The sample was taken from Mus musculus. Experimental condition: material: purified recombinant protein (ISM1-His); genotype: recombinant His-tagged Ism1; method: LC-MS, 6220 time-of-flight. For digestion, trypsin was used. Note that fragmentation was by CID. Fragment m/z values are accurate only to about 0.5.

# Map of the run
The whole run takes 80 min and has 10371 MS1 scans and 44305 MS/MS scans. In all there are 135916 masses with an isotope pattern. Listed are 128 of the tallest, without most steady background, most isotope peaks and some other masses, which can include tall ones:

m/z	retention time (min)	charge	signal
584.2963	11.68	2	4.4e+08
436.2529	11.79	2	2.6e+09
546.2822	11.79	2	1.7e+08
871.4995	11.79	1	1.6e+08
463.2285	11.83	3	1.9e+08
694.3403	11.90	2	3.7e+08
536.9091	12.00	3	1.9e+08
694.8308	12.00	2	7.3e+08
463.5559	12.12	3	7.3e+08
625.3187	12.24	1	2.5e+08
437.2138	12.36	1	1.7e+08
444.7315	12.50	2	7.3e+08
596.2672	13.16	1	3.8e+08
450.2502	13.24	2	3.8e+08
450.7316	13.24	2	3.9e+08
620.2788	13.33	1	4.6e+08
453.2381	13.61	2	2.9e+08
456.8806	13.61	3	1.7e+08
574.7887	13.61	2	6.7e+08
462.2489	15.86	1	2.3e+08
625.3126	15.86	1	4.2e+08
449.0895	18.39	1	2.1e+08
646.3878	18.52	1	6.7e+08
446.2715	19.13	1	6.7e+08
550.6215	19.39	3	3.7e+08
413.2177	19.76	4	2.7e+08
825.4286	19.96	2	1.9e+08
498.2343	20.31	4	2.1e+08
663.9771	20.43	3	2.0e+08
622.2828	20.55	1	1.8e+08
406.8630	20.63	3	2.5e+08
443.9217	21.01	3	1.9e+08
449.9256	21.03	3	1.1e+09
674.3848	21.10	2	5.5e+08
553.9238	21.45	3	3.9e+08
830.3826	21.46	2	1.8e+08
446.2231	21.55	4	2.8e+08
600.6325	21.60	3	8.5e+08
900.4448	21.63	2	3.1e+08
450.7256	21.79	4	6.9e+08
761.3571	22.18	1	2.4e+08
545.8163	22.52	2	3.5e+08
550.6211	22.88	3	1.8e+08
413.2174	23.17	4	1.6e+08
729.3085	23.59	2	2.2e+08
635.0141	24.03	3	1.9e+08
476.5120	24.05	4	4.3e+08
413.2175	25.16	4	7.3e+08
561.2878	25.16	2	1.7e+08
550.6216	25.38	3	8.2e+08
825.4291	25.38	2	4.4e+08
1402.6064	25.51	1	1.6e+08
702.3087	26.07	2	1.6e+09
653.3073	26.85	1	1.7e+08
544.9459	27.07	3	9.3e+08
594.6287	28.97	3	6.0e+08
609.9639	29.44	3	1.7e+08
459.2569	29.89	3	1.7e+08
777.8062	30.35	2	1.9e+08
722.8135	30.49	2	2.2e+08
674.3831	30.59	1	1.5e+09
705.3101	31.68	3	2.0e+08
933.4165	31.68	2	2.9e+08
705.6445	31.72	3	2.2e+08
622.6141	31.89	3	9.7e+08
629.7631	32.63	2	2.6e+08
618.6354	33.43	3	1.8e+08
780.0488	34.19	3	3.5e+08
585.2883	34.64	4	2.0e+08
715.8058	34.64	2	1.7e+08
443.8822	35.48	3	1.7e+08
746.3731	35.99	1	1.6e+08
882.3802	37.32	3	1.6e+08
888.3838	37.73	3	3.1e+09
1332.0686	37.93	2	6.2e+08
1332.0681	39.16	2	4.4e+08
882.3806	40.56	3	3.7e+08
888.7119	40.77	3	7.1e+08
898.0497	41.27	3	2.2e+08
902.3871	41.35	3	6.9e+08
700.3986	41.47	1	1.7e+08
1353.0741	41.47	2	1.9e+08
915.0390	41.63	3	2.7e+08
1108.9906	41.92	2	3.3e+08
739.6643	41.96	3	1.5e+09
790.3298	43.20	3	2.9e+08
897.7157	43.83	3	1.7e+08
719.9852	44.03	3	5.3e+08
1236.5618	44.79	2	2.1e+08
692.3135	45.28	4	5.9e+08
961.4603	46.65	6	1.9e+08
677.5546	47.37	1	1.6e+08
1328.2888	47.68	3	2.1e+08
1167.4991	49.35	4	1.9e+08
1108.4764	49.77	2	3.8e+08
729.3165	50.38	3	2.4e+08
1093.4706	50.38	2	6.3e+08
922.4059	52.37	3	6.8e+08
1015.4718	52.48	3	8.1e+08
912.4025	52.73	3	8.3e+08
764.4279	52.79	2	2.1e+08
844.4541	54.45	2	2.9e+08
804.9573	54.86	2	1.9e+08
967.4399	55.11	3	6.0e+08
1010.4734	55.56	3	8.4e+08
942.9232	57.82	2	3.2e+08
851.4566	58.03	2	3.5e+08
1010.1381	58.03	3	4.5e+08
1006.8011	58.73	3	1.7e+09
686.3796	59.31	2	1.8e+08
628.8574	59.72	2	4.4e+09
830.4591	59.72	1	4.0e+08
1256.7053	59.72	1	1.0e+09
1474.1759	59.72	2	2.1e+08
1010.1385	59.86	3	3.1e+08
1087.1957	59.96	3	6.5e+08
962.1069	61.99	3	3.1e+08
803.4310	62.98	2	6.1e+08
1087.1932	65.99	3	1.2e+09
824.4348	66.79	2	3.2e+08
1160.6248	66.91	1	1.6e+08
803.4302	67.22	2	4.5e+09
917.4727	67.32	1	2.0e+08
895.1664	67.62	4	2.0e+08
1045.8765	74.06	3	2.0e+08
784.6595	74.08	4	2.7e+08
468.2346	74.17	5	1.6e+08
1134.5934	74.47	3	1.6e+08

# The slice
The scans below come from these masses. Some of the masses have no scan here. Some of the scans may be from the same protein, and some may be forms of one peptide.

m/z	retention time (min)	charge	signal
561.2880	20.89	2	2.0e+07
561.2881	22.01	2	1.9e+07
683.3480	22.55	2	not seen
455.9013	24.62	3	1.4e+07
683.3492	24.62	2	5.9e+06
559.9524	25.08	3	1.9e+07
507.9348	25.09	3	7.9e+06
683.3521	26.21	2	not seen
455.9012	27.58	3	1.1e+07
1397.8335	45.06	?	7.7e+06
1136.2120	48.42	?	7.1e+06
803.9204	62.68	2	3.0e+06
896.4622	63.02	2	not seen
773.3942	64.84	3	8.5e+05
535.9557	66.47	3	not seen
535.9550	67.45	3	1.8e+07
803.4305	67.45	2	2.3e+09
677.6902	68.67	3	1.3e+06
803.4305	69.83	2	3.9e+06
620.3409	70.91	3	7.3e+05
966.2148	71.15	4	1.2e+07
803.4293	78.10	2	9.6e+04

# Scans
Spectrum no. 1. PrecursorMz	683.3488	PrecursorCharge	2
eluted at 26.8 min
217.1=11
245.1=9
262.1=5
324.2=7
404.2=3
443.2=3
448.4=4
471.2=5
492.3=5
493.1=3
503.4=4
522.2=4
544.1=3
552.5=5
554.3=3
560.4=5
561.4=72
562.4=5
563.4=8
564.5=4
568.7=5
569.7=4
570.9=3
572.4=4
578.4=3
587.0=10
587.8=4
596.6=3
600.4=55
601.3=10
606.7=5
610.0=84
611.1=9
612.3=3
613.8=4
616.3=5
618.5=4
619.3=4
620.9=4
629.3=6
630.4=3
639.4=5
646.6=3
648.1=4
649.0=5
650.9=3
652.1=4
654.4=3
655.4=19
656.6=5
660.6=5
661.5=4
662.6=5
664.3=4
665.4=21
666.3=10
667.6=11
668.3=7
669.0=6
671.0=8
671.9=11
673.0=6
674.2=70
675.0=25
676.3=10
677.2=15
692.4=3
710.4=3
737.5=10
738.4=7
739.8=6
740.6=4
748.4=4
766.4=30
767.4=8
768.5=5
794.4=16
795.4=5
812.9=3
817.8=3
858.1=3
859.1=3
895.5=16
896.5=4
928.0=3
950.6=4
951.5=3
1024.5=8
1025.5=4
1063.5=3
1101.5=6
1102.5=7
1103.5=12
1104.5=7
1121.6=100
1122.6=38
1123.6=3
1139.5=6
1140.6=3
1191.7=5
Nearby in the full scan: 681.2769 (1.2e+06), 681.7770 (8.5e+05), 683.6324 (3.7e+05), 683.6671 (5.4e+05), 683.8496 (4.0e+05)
Fragment matches:
503.4	y4
600.4	y5
737.5	y6
794.4	y7
895.5	y8
1024.5	y9
1121.6	y10
561.4	y10²⁺
610.0	y11²⁺
245.1	b2
471.2	b4
572.4	b5
629.3	b6
766.4	b7
1063.5	b10
1191.7	b11
1103.5	y10-H2O
324.2	b3-H2O
554.3	b5-H2O
748.4	b7-H2O
217.1	a2
443.2	a4
674.2	parent-H2O²⁺
601.3	y5+i
630.4	b6+i
767.4	b7+i
795.4	y7+i
896.5	y8+i
1025.5	y9+i
1122.6	y10+i
Candidate peptides:
#1 FPPETGHPSLQR (firm)
Protein: Isthmin-1 (Ism1, A2ATD1)

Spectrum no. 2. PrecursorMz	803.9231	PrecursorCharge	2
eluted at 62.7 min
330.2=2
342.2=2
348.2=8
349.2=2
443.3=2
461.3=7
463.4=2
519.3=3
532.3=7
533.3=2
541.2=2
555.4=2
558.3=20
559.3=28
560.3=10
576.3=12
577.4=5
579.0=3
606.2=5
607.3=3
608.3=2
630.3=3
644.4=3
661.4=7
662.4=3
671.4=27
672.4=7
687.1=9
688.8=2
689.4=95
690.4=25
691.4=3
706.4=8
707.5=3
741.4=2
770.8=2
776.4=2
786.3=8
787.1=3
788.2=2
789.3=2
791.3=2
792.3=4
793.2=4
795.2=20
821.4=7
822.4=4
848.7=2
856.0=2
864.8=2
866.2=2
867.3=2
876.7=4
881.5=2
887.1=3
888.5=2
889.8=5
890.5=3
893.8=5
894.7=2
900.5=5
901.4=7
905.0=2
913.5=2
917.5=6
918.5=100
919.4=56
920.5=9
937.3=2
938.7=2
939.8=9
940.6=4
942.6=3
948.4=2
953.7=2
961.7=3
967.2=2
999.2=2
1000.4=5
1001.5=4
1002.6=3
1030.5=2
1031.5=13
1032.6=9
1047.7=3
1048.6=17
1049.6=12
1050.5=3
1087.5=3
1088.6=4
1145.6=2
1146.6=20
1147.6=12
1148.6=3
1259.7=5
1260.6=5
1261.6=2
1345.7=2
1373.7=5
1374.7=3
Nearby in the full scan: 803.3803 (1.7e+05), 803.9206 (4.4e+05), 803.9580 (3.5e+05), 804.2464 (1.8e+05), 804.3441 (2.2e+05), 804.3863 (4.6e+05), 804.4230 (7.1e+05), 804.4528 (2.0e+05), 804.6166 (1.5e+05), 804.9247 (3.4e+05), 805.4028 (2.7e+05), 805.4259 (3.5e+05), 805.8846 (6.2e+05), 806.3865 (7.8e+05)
Fragment matches:
559.3	y5
706.4	y6
821.4	y7
918.5	y8
1031.5	y9
1146.6	y10
1259.7	y11
630.3	y11²⁺
687.1	y12²⁺
348.2	b3
461.3	b4
576.3	b5
689.4	b6
1048.6	b9
1145.6	b10
1260.6	b11
1373.7	b12
900.5	y8-H2O
443.3	b4-H2O
558.3	b5-H2O
671.4	b6-H2O
1030.5	b9-H2O
661.4	a6
795.2	parent-H2O²⁺
560.3	y5+i
577.4	b5+i
690.4	b6+i
707.5	y6+i
822.4	y7+i
919.4	y8+i
1032.6	y9+i
1049.6	b9+i
1147.6	y10+i
1261.6	b11+i
1374.7	b12+i
Candidate peptides:
#1 SFLLDLPN(deam)FPDLSK (firm)
Protein: Isthmin-1 (Ism1, A2ATD1)

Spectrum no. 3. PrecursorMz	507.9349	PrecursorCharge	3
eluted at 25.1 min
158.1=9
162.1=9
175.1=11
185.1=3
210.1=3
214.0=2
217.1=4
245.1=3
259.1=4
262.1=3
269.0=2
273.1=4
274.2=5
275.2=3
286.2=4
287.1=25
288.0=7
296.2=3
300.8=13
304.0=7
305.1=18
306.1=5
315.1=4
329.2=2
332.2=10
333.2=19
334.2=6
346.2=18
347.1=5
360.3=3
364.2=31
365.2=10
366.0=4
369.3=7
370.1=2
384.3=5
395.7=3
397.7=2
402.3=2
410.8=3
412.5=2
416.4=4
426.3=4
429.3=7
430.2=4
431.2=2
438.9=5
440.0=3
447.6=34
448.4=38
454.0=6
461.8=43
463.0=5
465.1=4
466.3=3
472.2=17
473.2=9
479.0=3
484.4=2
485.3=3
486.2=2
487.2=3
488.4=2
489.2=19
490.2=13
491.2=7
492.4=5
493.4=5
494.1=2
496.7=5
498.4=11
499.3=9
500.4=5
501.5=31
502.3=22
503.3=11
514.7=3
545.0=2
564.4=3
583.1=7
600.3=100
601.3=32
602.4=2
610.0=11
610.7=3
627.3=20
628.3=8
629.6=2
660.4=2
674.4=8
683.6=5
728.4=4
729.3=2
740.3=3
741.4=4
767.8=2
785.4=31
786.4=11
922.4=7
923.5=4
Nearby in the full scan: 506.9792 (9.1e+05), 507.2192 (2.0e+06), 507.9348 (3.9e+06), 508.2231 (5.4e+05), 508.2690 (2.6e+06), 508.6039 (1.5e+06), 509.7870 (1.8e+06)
Against scan 1, this peptide measures about 156.10 Da heavier. Shared peaks include scan 1's y4, y5 and y11²⁺. Shifted by that mass: that scan's b4 to 627.3 (b5 here), b5 to 728.4 (b6 here), b6 to 785.4 (b7 here), b7 to 922.4 (b8 here).
Fragment matches:
175.1	y1
503.3	y4
600.3	y5
300.8	y5²⁺
397.7	y7²⁺
448.4	y8²⁺
610.0	y11²⁺
498.4	b4
627.3	b5
728.4	b6
785.4	b7
922.4	b8
461.8	b8²⁺
158.1	y1-NH3
485.3	y4-H2O
287.1	b2-NH3
601.3	y5+i
628.3	b5+i
729.3	b6+i
786.4	b7+i
923.5	b8+i
Candidate peptides:
#1 RFPPETGHPSLQR (firm)
Protein: Isthmin-1 (Ism1, A2ATD1)

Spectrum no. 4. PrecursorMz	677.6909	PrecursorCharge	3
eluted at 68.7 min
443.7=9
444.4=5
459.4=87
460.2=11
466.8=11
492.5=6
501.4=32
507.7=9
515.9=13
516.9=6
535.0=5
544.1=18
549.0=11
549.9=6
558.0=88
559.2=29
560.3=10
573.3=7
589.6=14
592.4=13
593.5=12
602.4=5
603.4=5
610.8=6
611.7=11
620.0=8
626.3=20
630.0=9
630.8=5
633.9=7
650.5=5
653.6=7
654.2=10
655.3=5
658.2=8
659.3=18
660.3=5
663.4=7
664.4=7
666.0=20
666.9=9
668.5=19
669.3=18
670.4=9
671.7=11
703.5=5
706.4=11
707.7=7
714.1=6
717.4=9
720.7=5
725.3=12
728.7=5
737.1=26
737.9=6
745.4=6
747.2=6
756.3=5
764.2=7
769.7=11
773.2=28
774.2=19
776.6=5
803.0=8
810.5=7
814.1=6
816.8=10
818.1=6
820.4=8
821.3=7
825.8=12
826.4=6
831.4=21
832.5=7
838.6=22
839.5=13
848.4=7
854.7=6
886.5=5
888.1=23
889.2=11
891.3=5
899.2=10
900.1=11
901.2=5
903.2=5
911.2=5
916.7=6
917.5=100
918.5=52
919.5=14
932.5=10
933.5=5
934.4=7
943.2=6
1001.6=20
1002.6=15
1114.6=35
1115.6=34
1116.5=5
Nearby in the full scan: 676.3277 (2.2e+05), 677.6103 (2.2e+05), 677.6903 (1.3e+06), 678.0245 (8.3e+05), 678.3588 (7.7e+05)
Fragment matches:
706.4	y6
820.4	y7
917.5	y8
459.4	y8²⁺
515.9	y9²⁺
630.0	y11²⁺
773.2	b7
886.5	b8
443.7	b8²⁺
1001.6	b9
501.4	b9²⁺
1114.6	b10
558.0	b10²⁺
737.1	b13²⁺
918.5	y8+i
1002.6	b9+i
Candidate peptides:
#1 DGPRSFLLDLPNFPDLSK (firm)
Protein: Isthmin-1 (Ism1, A2ATD1)

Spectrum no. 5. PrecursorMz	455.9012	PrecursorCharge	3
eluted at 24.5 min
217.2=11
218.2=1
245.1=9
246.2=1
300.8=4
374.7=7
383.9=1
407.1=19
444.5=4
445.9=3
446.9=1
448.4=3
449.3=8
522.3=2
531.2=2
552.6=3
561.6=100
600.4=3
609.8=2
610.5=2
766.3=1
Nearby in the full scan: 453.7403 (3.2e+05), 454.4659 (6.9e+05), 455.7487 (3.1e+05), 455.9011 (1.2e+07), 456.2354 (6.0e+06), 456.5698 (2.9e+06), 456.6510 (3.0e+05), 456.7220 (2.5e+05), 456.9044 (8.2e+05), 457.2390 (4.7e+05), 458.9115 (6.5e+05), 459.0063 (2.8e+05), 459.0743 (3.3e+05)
The same neutral mass as scan 1, in a different charge state, but 2 min earlier. The peaks in common include scan 1's b2, b7, y5 and y10²⁺.
Fragment matches:
600.4	y5
300.8	y5²⁺
448.4	y8²⁺
561.6	y10²⁺
407.1	y11³⁺
245.1	b2
766.3	b7
217.2	a2
Candidate peptides:
#1 FPPETGHPSLQR (good)
Protein: Isthmin-1 (Ism1, A2ATD1)

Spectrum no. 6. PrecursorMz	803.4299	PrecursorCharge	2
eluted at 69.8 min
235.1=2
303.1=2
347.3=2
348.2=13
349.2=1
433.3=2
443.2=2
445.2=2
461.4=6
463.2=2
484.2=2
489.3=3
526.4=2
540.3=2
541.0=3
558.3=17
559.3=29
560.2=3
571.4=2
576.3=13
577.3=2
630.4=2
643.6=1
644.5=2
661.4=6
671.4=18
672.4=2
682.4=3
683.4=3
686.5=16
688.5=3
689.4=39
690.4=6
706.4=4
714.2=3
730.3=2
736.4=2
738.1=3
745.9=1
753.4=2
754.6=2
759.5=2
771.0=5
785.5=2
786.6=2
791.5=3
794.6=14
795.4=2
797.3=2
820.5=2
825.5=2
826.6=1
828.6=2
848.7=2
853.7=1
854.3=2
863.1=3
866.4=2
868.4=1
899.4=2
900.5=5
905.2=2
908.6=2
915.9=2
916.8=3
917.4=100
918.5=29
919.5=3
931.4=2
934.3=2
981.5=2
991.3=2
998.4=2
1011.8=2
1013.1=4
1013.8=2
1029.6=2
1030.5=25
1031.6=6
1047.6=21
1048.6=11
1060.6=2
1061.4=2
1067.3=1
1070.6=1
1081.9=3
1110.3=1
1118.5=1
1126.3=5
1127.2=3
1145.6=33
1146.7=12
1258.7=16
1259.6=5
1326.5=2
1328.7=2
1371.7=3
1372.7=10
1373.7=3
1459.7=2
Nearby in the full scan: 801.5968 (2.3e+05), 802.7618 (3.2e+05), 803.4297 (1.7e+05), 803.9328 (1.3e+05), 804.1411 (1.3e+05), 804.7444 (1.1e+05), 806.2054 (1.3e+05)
Against scan 2, this peptide measures about 0.99 Da lighter. Recurring here: that scan's b3, b4, b5, b6, y5 and y6.
Fragment matches:
347.3	y3
559.3	y5
706.4	y6
820.5	y7
917.4	y8
1145.6	y10
1258.7	y11
1371.7	y12
686.5	y12²⁺
348.2	b3
461.4	b4
576.3	b5
689.4	b6
786.6	b7
1047.6	b9
1259.6	b11
1372.7	b12
1459.7	b13
688.5	y6-H2O
443.2	b4-H2O
558.3	b5-H2O
671.4	b6-H2O
1029.6	b9-H2O
661.4	a6
1030.5	y9 or b9-NH3
794.6	parent-H2O²⁺
560.2	y5+i
577.3	b5+i
672.4	b6-H2O+i
690.4	b6+i
918.5	y8+i
1048.6	b9+i
1146.7	y10+i
1373.7	b12+i
Candidate peptides:
#1 SFLLDLPNFPDLSK (firm)
Protein: Isthmin-1 (Ism1, A2ATD1)

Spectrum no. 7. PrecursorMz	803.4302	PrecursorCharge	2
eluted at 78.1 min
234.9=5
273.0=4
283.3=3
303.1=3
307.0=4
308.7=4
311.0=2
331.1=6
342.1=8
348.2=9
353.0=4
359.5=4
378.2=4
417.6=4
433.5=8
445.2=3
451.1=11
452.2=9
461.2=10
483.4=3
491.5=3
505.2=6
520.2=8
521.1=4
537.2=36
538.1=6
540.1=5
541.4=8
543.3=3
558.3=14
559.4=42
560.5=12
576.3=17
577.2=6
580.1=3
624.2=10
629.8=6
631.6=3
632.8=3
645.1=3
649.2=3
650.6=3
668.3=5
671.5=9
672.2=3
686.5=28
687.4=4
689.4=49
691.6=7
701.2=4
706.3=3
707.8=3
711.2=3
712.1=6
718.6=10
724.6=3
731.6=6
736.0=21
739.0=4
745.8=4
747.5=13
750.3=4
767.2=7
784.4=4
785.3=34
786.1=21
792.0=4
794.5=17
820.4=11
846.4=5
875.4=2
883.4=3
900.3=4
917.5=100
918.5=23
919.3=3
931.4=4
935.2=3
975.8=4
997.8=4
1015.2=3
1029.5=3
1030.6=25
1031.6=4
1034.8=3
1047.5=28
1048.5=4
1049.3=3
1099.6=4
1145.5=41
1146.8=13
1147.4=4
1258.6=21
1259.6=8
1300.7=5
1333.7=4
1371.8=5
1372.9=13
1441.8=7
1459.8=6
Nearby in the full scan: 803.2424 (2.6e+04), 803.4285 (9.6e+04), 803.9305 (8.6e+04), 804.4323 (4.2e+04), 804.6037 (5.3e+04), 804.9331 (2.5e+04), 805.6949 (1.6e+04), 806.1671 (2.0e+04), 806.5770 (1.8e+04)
Same precursor as scan 6, but 8 min later. Shared peaks include scan 6's y5, y6, y7, y8, y10, y11, y12 and y12²⁺.
Fragment matches:
559.4	y5
706.3	y6
820.4	y7
917.5	y8
1030.6	y9
1145.5	y10
1258.6	y11
629.8	y11²⁺
1371.8	y12
686.5	y12²⁺
348.2	b3
461.2	b4
576.3	b5
689.4	b6
1047.5	b9
1459.8	b13
445.2	y4-NH3
558.3	b5-H2O
671.5	b6-H2O
883.4	b8-NH3
1029.5	b9-H2O
1441.8	b13-H2O
794.5	parent-H2O²⁺
560.5	y5+i
577.2	b5+i
918.5	y8+i
1031.6	y9+i
1048.5	b9+i
Candidate peptides:
#1 SFLLDLPNFPDLSK (firm)
Protein: Isthmin-1 (Ism1, A2ATD1)

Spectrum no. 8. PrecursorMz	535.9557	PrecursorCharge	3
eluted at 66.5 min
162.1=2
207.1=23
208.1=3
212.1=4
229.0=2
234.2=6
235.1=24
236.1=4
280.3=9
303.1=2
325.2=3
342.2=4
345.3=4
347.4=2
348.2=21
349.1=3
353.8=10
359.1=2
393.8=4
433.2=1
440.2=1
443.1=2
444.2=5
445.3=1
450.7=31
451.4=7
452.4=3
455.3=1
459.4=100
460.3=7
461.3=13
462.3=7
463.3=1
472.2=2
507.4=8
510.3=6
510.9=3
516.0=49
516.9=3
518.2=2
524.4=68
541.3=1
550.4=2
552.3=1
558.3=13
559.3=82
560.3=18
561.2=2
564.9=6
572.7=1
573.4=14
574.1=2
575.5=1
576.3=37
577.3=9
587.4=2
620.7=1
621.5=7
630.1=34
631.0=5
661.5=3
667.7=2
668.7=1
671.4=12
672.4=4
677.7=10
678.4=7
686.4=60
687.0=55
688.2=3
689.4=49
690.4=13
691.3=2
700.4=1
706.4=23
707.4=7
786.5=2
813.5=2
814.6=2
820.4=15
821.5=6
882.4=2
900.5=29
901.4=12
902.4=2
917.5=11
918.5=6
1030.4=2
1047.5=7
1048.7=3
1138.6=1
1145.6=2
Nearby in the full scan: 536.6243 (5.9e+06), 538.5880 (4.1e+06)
The same neutral mass as scan 6, at another charge, but 3 min earlier. The peaks in common include that scan's b7, b9, y5, y6, y7, y8, y10 and y12²⁺.
Fragment matches:
234.2	y2
559.3	y5
280.3	y5²⁺
706.4	y6
353.8	y6²⁺
820.4	y7
917.5	y8
459.4	y8²⁺
516.0	y9²⁺
1145.6	y10
630.1	y11²⁺
686.4	y12²⁺
235.1	b2
348.2	b3
461.3	b4
576.3	b5
689.4	b6
786.5	b7
393.8	b7²⁺
900.5	b8
450.7	b8²⁺
1047.5	b9
524.4	b9²⁺
687.0	b12²⁺
558.3	b5-H2O
671.4	b6-H2O
207.1	a2
560.3	y5+i
577.3	b5+i
672.4	b6-H2O+i
690.4	b6+i
707.4	y6+i
821.5	y7+i
901.4	b8+i
918.5	y8+i
1048.7	b9+i
Candidate peptides:
#1 SFLLDLPNFPDLSK (firm)
Protein: Isthmin-1 (Ism1, A2ATD1)

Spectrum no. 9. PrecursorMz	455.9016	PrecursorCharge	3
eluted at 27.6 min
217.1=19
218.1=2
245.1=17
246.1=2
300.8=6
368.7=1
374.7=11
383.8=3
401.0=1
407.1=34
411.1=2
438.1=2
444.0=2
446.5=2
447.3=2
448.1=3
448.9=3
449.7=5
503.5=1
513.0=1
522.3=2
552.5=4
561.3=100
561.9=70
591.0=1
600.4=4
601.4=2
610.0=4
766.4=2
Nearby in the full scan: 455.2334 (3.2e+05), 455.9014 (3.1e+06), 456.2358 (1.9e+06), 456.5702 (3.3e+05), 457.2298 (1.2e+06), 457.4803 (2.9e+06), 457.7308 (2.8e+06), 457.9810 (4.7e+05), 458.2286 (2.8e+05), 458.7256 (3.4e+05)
The same neutral mass as scan 1, in a different charge state. The peaks in common include that scan's b2, b7, y5, y10²⁺ and y11²⁺.
Fragment matches:
600.4	y5
300.8	y5²⁺
448.1	y8²⁺
561.3	y10²⁺
610.0	y11²⁺
407.1	y11³⁺
245.1	b2
766.4	b7
383.8	b7²⁺
217.1	a2
374.7	y10³⁺ or b7-H2O²⁺
601.4	y5+i
Candidate peptides:
#1 FPPETGHPSLQR (firm)
Protein: Isthmin-1 (Ism1, A2ATD1)

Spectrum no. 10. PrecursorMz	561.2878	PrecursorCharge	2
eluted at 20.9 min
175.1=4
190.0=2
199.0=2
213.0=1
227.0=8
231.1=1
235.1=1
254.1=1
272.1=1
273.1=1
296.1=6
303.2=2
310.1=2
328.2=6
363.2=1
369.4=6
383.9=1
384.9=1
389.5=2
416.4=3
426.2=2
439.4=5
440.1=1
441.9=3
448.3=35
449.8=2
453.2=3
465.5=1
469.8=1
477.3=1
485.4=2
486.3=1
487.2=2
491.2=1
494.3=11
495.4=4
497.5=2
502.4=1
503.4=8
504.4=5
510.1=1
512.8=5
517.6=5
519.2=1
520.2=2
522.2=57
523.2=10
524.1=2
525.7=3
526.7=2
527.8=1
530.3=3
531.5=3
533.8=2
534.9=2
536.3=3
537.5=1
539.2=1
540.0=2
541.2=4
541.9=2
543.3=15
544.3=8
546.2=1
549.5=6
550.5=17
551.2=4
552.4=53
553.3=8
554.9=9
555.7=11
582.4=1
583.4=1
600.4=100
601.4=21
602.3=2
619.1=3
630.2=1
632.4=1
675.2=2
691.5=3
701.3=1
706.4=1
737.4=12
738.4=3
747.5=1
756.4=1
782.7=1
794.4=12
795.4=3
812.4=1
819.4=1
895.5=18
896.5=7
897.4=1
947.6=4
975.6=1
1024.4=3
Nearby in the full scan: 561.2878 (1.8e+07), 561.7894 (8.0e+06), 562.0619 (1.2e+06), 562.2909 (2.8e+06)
Compared with scan 5, the neutral mass is about 244.12 Da lighter. Recurring here: that scan's y5 and y8²⁺. Shifted by that mass: that scan's b7 to 522.2 (b5 here).
Fragment matches:
175.1	y1
416.4	y3
503.4	y4
600.4	y5
737.4	y6
794.4	y7
895.5	y8
448.3	y8²⁺
512.8	y9²⁺
227.0	b2
328.2	b3
522.2	b5
947.6	b9
494.3	a5
552.4	parent-H2O²⁺
523.2	b5+i
601.4	y5+i
738.4	y6+i
795.4	y7+i
896.5	y8+i
Candidate peptides:
#1 PETGHPSLQR (firm)
Protein: Isthmin-1 (Ism1, A2ATD1)

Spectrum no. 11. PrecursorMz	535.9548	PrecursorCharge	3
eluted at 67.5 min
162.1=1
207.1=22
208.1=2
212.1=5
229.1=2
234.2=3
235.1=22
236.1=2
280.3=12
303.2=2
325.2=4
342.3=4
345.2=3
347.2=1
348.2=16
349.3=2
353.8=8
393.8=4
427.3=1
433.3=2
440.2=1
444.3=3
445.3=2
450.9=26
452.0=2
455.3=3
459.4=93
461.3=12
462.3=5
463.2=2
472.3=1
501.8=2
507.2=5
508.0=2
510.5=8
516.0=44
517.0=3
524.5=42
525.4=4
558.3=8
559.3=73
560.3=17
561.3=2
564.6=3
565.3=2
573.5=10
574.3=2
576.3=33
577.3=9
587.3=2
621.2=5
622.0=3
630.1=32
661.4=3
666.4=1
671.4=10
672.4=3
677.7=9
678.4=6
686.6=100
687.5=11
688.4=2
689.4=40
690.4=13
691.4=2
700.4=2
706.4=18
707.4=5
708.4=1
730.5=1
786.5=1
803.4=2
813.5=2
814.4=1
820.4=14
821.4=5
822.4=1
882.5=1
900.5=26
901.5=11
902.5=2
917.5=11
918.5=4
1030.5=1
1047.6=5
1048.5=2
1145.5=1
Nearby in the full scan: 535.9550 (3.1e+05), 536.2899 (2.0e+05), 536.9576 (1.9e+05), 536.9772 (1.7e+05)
Same neutral mass as scan 6, at another charge, but 2 min earlier. Recurring here: scan 6's b6, b9, y5, y6, y7, y8, y10 and y12²⁺.
Fragment matches:
234.2	y2
559.3	y5
280.3	y5²⁺
706.4	y6
353.8	y6²⁺
820.4	y7
917.5	y8
459.4	y8²⁺
516.0	y9²⁺
1145.5	y10
573.5	y10²⁺
686.6	y12²⁺
235.1	b2
348.2	b3
461.3	b4
576.3	b5
689.4	b6
393.8	b7²⁺
900.5	b8
450.9	b8²⁺
1047.6	b9
524.5	b9²⁺
558.3	b5-H2O
671.4	b6-H2O
207.1	a2
630.1	y11²⁺ or b11²⁺
560.3	y5+i
577.3	b5+i
672.4	b6-H2O+i
690.4	b6+i
707.4	y6+i
821.4	y7+i
901.5	b8+i
918.5	y8+i
1048.5	b9+i
Candidate peptides:
#1 SFLLDLPNFPDLSK (firm)
Protein: Isthmin-1 (Ism1, A2ATD1)

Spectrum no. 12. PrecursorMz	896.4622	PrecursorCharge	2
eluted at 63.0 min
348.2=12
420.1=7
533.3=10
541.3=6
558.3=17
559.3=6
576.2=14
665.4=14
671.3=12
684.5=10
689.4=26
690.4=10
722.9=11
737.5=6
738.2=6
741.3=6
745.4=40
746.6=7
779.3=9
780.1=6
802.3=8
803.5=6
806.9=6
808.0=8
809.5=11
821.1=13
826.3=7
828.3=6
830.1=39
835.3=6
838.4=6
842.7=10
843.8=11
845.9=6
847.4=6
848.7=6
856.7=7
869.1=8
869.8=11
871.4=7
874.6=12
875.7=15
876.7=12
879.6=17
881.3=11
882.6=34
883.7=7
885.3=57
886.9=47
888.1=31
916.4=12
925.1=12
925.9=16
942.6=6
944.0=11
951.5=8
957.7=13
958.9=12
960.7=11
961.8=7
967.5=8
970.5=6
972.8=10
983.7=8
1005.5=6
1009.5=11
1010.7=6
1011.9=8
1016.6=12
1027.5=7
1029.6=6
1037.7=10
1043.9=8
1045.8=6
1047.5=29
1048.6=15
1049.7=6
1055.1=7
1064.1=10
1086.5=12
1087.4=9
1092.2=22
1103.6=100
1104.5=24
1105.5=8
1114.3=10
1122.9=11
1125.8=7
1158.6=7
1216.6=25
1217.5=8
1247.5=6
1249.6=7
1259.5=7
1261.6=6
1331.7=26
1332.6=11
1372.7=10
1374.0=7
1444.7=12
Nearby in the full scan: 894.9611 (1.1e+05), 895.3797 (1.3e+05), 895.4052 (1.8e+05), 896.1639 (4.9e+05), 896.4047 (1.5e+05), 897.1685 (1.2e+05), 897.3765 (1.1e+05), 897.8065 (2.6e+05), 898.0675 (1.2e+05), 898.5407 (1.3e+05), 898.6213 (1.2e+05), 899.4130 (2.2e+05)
Compared with scan 7, the neutral mass is about 186.06 Da heavier. Shared peaks include that scan's b3, b5, b6 and b9. Moved by the same mass: scan 7's y5 to 745.4 (y7 here), y8 to 1103.6 (y10 here), y9 to 1216.6 (y11 here), y10 to 1331.7 (y12 here), y11 to 1444.7 (y13 here).
Fragment matches:
420.1	y4
533.3	y5
745.4	y7
1103.6	y10
1216.6	y11
1331.7	y12
1444.7	y13
722.9	y13²⁺
348.2	b3
576.2	b5
689.4	b6
1047.5	b9
1259.5	b11
1372.7	b12
830.1	b15²⁺
1086.5	y10-NH3
558.3	b5-H2O
671.3	b6-H2O
1029.6	b9-H2O
690.4	b6+i
746.6	y7+i
1048.6	b9+i
1087.4	y10-NH3+i
1104.5	y10+i
1217.5	y11+i
1332.6	y12+i
Candidate peptides:
#1 SFLLDLPNFPDLSKAD (firm)
Protein: Isthmin-1 (Ism1, A2ATD1)

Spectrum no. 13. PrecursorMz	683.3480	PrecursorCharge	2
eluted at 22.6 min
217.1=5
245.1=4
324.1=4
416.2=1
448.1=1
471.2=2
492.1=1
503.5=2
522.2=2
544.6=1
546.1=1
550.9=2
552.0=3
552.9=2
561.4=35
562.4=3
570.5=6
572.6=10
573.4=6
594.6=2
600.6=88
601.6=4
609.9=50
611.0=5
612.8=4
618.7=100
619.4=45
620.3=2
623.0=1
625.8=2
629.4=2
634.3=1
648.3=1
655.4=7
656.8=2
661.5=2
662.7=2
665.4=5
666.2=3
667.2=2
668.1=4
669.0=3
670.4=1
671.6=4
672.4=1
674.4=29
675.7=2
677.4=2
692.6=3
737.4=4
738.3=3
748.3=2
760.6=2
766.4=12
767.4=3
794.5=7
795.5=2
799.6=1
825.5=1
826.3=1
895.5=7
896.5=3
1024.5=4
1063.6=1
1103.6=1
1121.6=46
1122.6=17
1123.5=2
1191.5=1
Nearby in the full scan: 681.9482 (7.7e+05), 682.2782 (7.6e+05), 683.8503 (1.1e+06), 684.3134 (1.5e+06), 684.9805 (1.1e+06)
The same neutral mass as scan 5, at another charge, but 2 min earlier. Shared peaks include that scan's b2, b7 and y10²⁺.
Fragment matches:
416.2	y3
737.4	y6
794.5	y7
895.5	y8
1024.5	y9
1121.6	y10
561.4	y10²⁺
609.9	y11²⁺
245.1	b2
471.2	b4
766.4	b7
1063.6	b10
324.1	b3-H2O
217.1	a2
674.4	parent-H2O²⁺
767.4	b7+i
795.5	y7+i
896.5	y8+i
1122.6	y10+i
Candidate peptides:
#1 FPPETGHPSLQR (firm)
Protein: Isthmin-1 (Ism1, A2ATD1)

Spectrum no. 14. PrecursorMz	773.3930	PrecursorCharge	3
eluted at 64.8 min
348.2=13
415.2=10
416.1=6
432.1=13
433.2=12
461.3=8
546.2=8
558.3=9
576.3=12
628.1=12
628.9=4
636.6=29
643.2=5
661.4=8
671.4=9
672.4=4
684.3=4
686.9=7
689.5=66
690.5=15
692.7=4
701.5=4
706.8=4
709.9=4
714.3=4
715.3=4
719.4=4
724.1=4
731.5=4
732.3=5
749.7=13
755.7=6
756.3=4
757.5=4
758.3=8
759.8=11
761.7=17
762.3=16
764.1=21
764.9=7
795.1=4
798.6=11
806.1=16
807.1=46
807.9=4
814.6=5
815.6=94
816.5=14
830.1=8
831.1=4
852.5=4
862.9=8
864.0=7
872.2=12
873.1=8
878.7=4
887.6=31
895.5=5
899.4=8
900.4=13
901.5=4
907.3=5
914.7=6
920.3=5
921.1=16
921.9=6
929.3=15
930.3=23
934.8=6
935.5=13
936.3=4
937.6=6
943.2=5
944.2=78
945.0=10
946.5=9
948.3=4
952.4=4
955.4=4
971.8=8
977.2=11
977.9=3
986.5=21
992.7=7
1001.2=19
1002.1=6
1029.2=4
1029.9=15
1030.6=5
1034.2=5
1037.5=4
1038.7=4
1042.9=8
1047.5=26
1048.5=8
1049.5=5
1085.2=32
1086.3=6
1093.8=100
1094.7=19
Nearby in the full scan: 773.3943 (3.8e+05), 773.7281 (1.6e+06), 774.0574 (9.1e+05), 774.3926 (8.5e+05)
Against scan 12, this peptide measures about 526.25 Da heavier. Recurring here: that scan's b3, b5, b6 and b9. Shifted by that mass: that scan's y4 to 946.5 (y9 here).
Fragment matches:
432.1	y4
731.5	y7
946.5	y9
636.6	y12²⁺
709.9	y13²⁺
815.6	y15²⁺
872.2	y16²⁺
1042.9	y19²⁺
348.2	b3
461.3	b4
576.3	b5
689.5	b6
900.4	b8
1047.5	b9
887.6	b16²⁺
944.2	b17²⁺
1001.2	b18²⁺
1029.9	b19²⁺
1093.8	b20²⁺
415.2	y4-NH3
558.3	b5-H2O
671.4	b6-H2O
661.4	a6
929.3	y17²⁺ or y9-NH3
672.4	b6-H2O+i
690.5	b6+i
901.5	b8+i
1048.5	b9+i
Candidate peptides:
#1 SFLLDLPNFPDLSKADINGQN (firm)
Protein: Isthmin-1 (Ism1, A2ATD1)

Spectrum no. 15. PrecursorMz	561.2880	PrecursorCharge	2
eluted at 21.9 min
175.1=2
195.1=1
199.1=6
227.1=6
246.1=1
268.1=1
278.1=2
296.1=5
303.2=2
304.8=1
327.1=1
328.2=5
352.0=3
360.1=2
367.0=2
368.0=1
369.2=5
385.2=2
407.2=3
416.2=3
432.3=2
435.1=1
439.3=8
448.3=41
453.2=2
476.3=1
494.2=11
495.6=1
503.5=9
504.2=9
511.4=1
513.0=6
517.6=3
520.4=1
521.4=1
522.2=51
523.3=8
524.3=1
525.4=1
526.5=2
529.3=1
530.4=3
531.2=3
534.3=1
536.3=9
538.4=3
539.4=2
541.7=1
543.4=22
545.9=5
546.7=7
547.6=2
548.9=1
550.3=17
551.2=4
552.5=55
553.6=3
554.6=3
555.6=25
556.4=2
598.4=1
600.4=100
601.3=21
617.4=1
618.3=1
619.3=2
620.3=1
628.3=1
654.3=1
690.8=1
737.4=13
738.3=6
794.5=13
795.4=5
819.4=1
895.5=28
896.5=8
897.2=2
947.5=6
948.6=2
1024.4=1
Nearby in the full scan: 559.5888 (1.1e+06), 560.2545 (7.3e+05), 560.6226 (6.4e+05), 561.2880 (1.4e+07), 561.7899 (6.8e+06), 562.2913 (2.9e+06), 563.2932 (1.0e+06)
The same precursor as scan 10. Recurring here: that scan's y3, y4, y5, y6, y7, y8, y8²⁺ and y9²⁺.
Fragment matches:
175.1	y1
303.2	y2
416.2	y3
503.5	y4
600.4	y5
737.4	y6
369.2	y6²⁺
794.5	y7
895.5	y8
448.3	y8²⁺
513.0	y9²⁺
227.1	b2
328.2	b3
385.2	b4
522.2	b5
619.3	b6
947.5	b9
439.3	y8-H2O²⁺
504.2	b5-H2O
199.1	a2
494.2	a5
552.5	parent-H2O²⁺
523.3	b5+i
601.3	y5+i
738.3	y6+i
795.4	y7+i
896.5	y8+i
948.6	b9+i
Candidate peptides:
#1 PETGHPSLQR (firm)
Protein: Isthmin-1 (Ism1, A2ATD1)

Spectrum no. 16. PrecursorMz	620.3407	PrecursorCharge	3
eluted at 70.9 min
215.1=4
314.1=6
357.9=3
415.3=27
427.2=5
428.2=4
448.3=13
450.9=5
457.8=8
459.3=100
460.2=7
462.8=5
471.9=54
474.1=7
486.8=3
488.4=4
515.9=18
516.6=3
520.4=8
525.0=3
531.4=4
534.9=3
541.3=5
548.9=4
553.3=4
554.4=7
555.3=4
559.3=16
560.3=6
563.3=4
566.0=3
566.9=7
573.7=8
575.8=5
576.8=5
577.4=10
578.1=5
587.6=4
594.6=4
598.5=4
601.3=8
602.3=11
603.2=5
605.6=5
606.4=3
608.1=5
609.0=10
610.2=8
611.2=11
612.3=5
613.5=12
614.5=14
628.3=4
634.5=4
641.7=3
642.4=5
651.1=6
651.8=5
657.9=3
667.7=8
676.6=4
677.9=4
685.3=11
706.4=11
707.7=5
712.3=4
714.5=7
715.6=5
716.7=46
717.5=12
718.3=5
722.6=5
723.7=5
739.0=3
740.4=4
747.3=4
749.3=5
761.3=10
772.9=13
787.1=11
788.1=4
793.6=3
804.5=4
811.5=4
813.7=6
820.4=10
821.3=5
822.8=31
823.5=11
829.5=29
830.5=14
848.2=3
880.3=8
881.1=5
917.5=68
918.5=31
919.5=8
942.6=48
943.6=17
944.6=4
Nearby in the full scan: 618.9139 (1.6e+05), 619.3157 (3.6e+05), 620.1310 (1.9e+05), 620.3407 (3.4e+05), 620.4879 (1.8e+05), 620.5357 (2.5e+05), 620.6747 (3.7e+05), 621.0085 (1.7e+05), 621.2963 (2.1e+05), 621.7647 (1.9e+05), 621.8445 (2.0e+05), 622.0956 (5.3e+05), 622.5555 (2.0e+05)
Compared with scan 4, the neutral mass is about 172.05 Da lighter. Shared peaks include that scan's y6, y7, y8, y8²⁺ and y9²⁺. Shifted by that mass, divided by the ion's charge: that scan's b7 to 601.3 (b5 here), b8 to 714.5 (b6 here), b9 to 829.5 (b7 here), b9²⁺ to 415.3 (b7²⁺ here), b10 to 942.6 (b8 here).
Fragment matches:
559.3	y5
706.4	y6
820.4	y7
917.5	y8
459.3	y8²⁺
515.9	y9²⁺
601.3	b5
714.5	b6
829.5	b7
415.3	b7²⁺
942.6	b8
471.9	b8²⁺
520.4	b9²⁺
577.4	b10²⁺
541.3	y5-H2O
811.5	b7-H2O
614.5	parent-H2O³⁺
560.3	y5+i
821.3	y7+i
830.5	b7+i
918.5	y8+i
943.6	b8+i
Candidate peptides:
#1 PRSFLLDLPNFPDLSK (firm)
Protein: Isthmin-1 (Ism1, A2ATD1)

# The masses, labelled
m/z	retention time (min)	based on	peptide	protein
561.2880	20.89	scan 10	PETGHPSLQR	Ism1
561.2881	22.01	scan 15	PETGHPSLQR	Ism1
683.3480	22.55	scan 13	FPPETGHPSLQR	Ism1
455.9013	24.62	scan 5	FPPETGHPSLQR	Ism1
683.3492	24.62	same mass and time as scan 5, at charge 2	FPPETGHPSLQR	Ism1
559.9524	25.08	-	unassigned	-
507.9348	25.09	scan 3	RFPPETGHPSLQR	Ism1
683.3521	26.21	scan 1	FPPETGHPSLQR	Ism1
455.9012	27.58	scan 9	FPPETGHPSLQR	Ism1
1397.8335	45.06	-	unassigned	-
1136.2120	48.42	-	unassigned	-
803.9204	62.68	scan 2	SFLLDLPN(deam)FPDLSK	Ism1
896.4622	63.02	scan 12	SFLLDLPNFPDLSKAD	Ism1
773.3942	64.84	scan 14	SFLLDLPNFPDLSKADINGQN	Ism1
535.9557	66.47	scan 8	SFLLDLPNFPDLSK	Ism1
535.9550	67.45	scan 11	SFLLDLPNFPDLSK	Ism1
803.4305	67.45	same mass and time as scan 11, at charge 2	SFLLDLPNFPDLSK	Ism1
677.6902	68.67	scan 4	DGPRSFLLDLPNFPDLSK	Ism1
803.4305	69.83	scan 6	SFLLDLPNFPDLSK	Ism1
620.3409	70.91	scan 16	PRSFLLDLPNFPDLSK	Ism1
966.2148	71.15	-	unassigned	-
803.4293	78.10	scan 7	SFLLDLPNFPDLSK	Ism1

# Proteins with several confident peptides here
- Scans 1, 2, 3, 4, 5, 6, 7, 8, 9, 10, 11, 12, 13, 14, 15 and 16: 8 peptides of Isthmin-1 (Ism1, A2ATD1). These scans cover residues 75-112 of its 454 residues.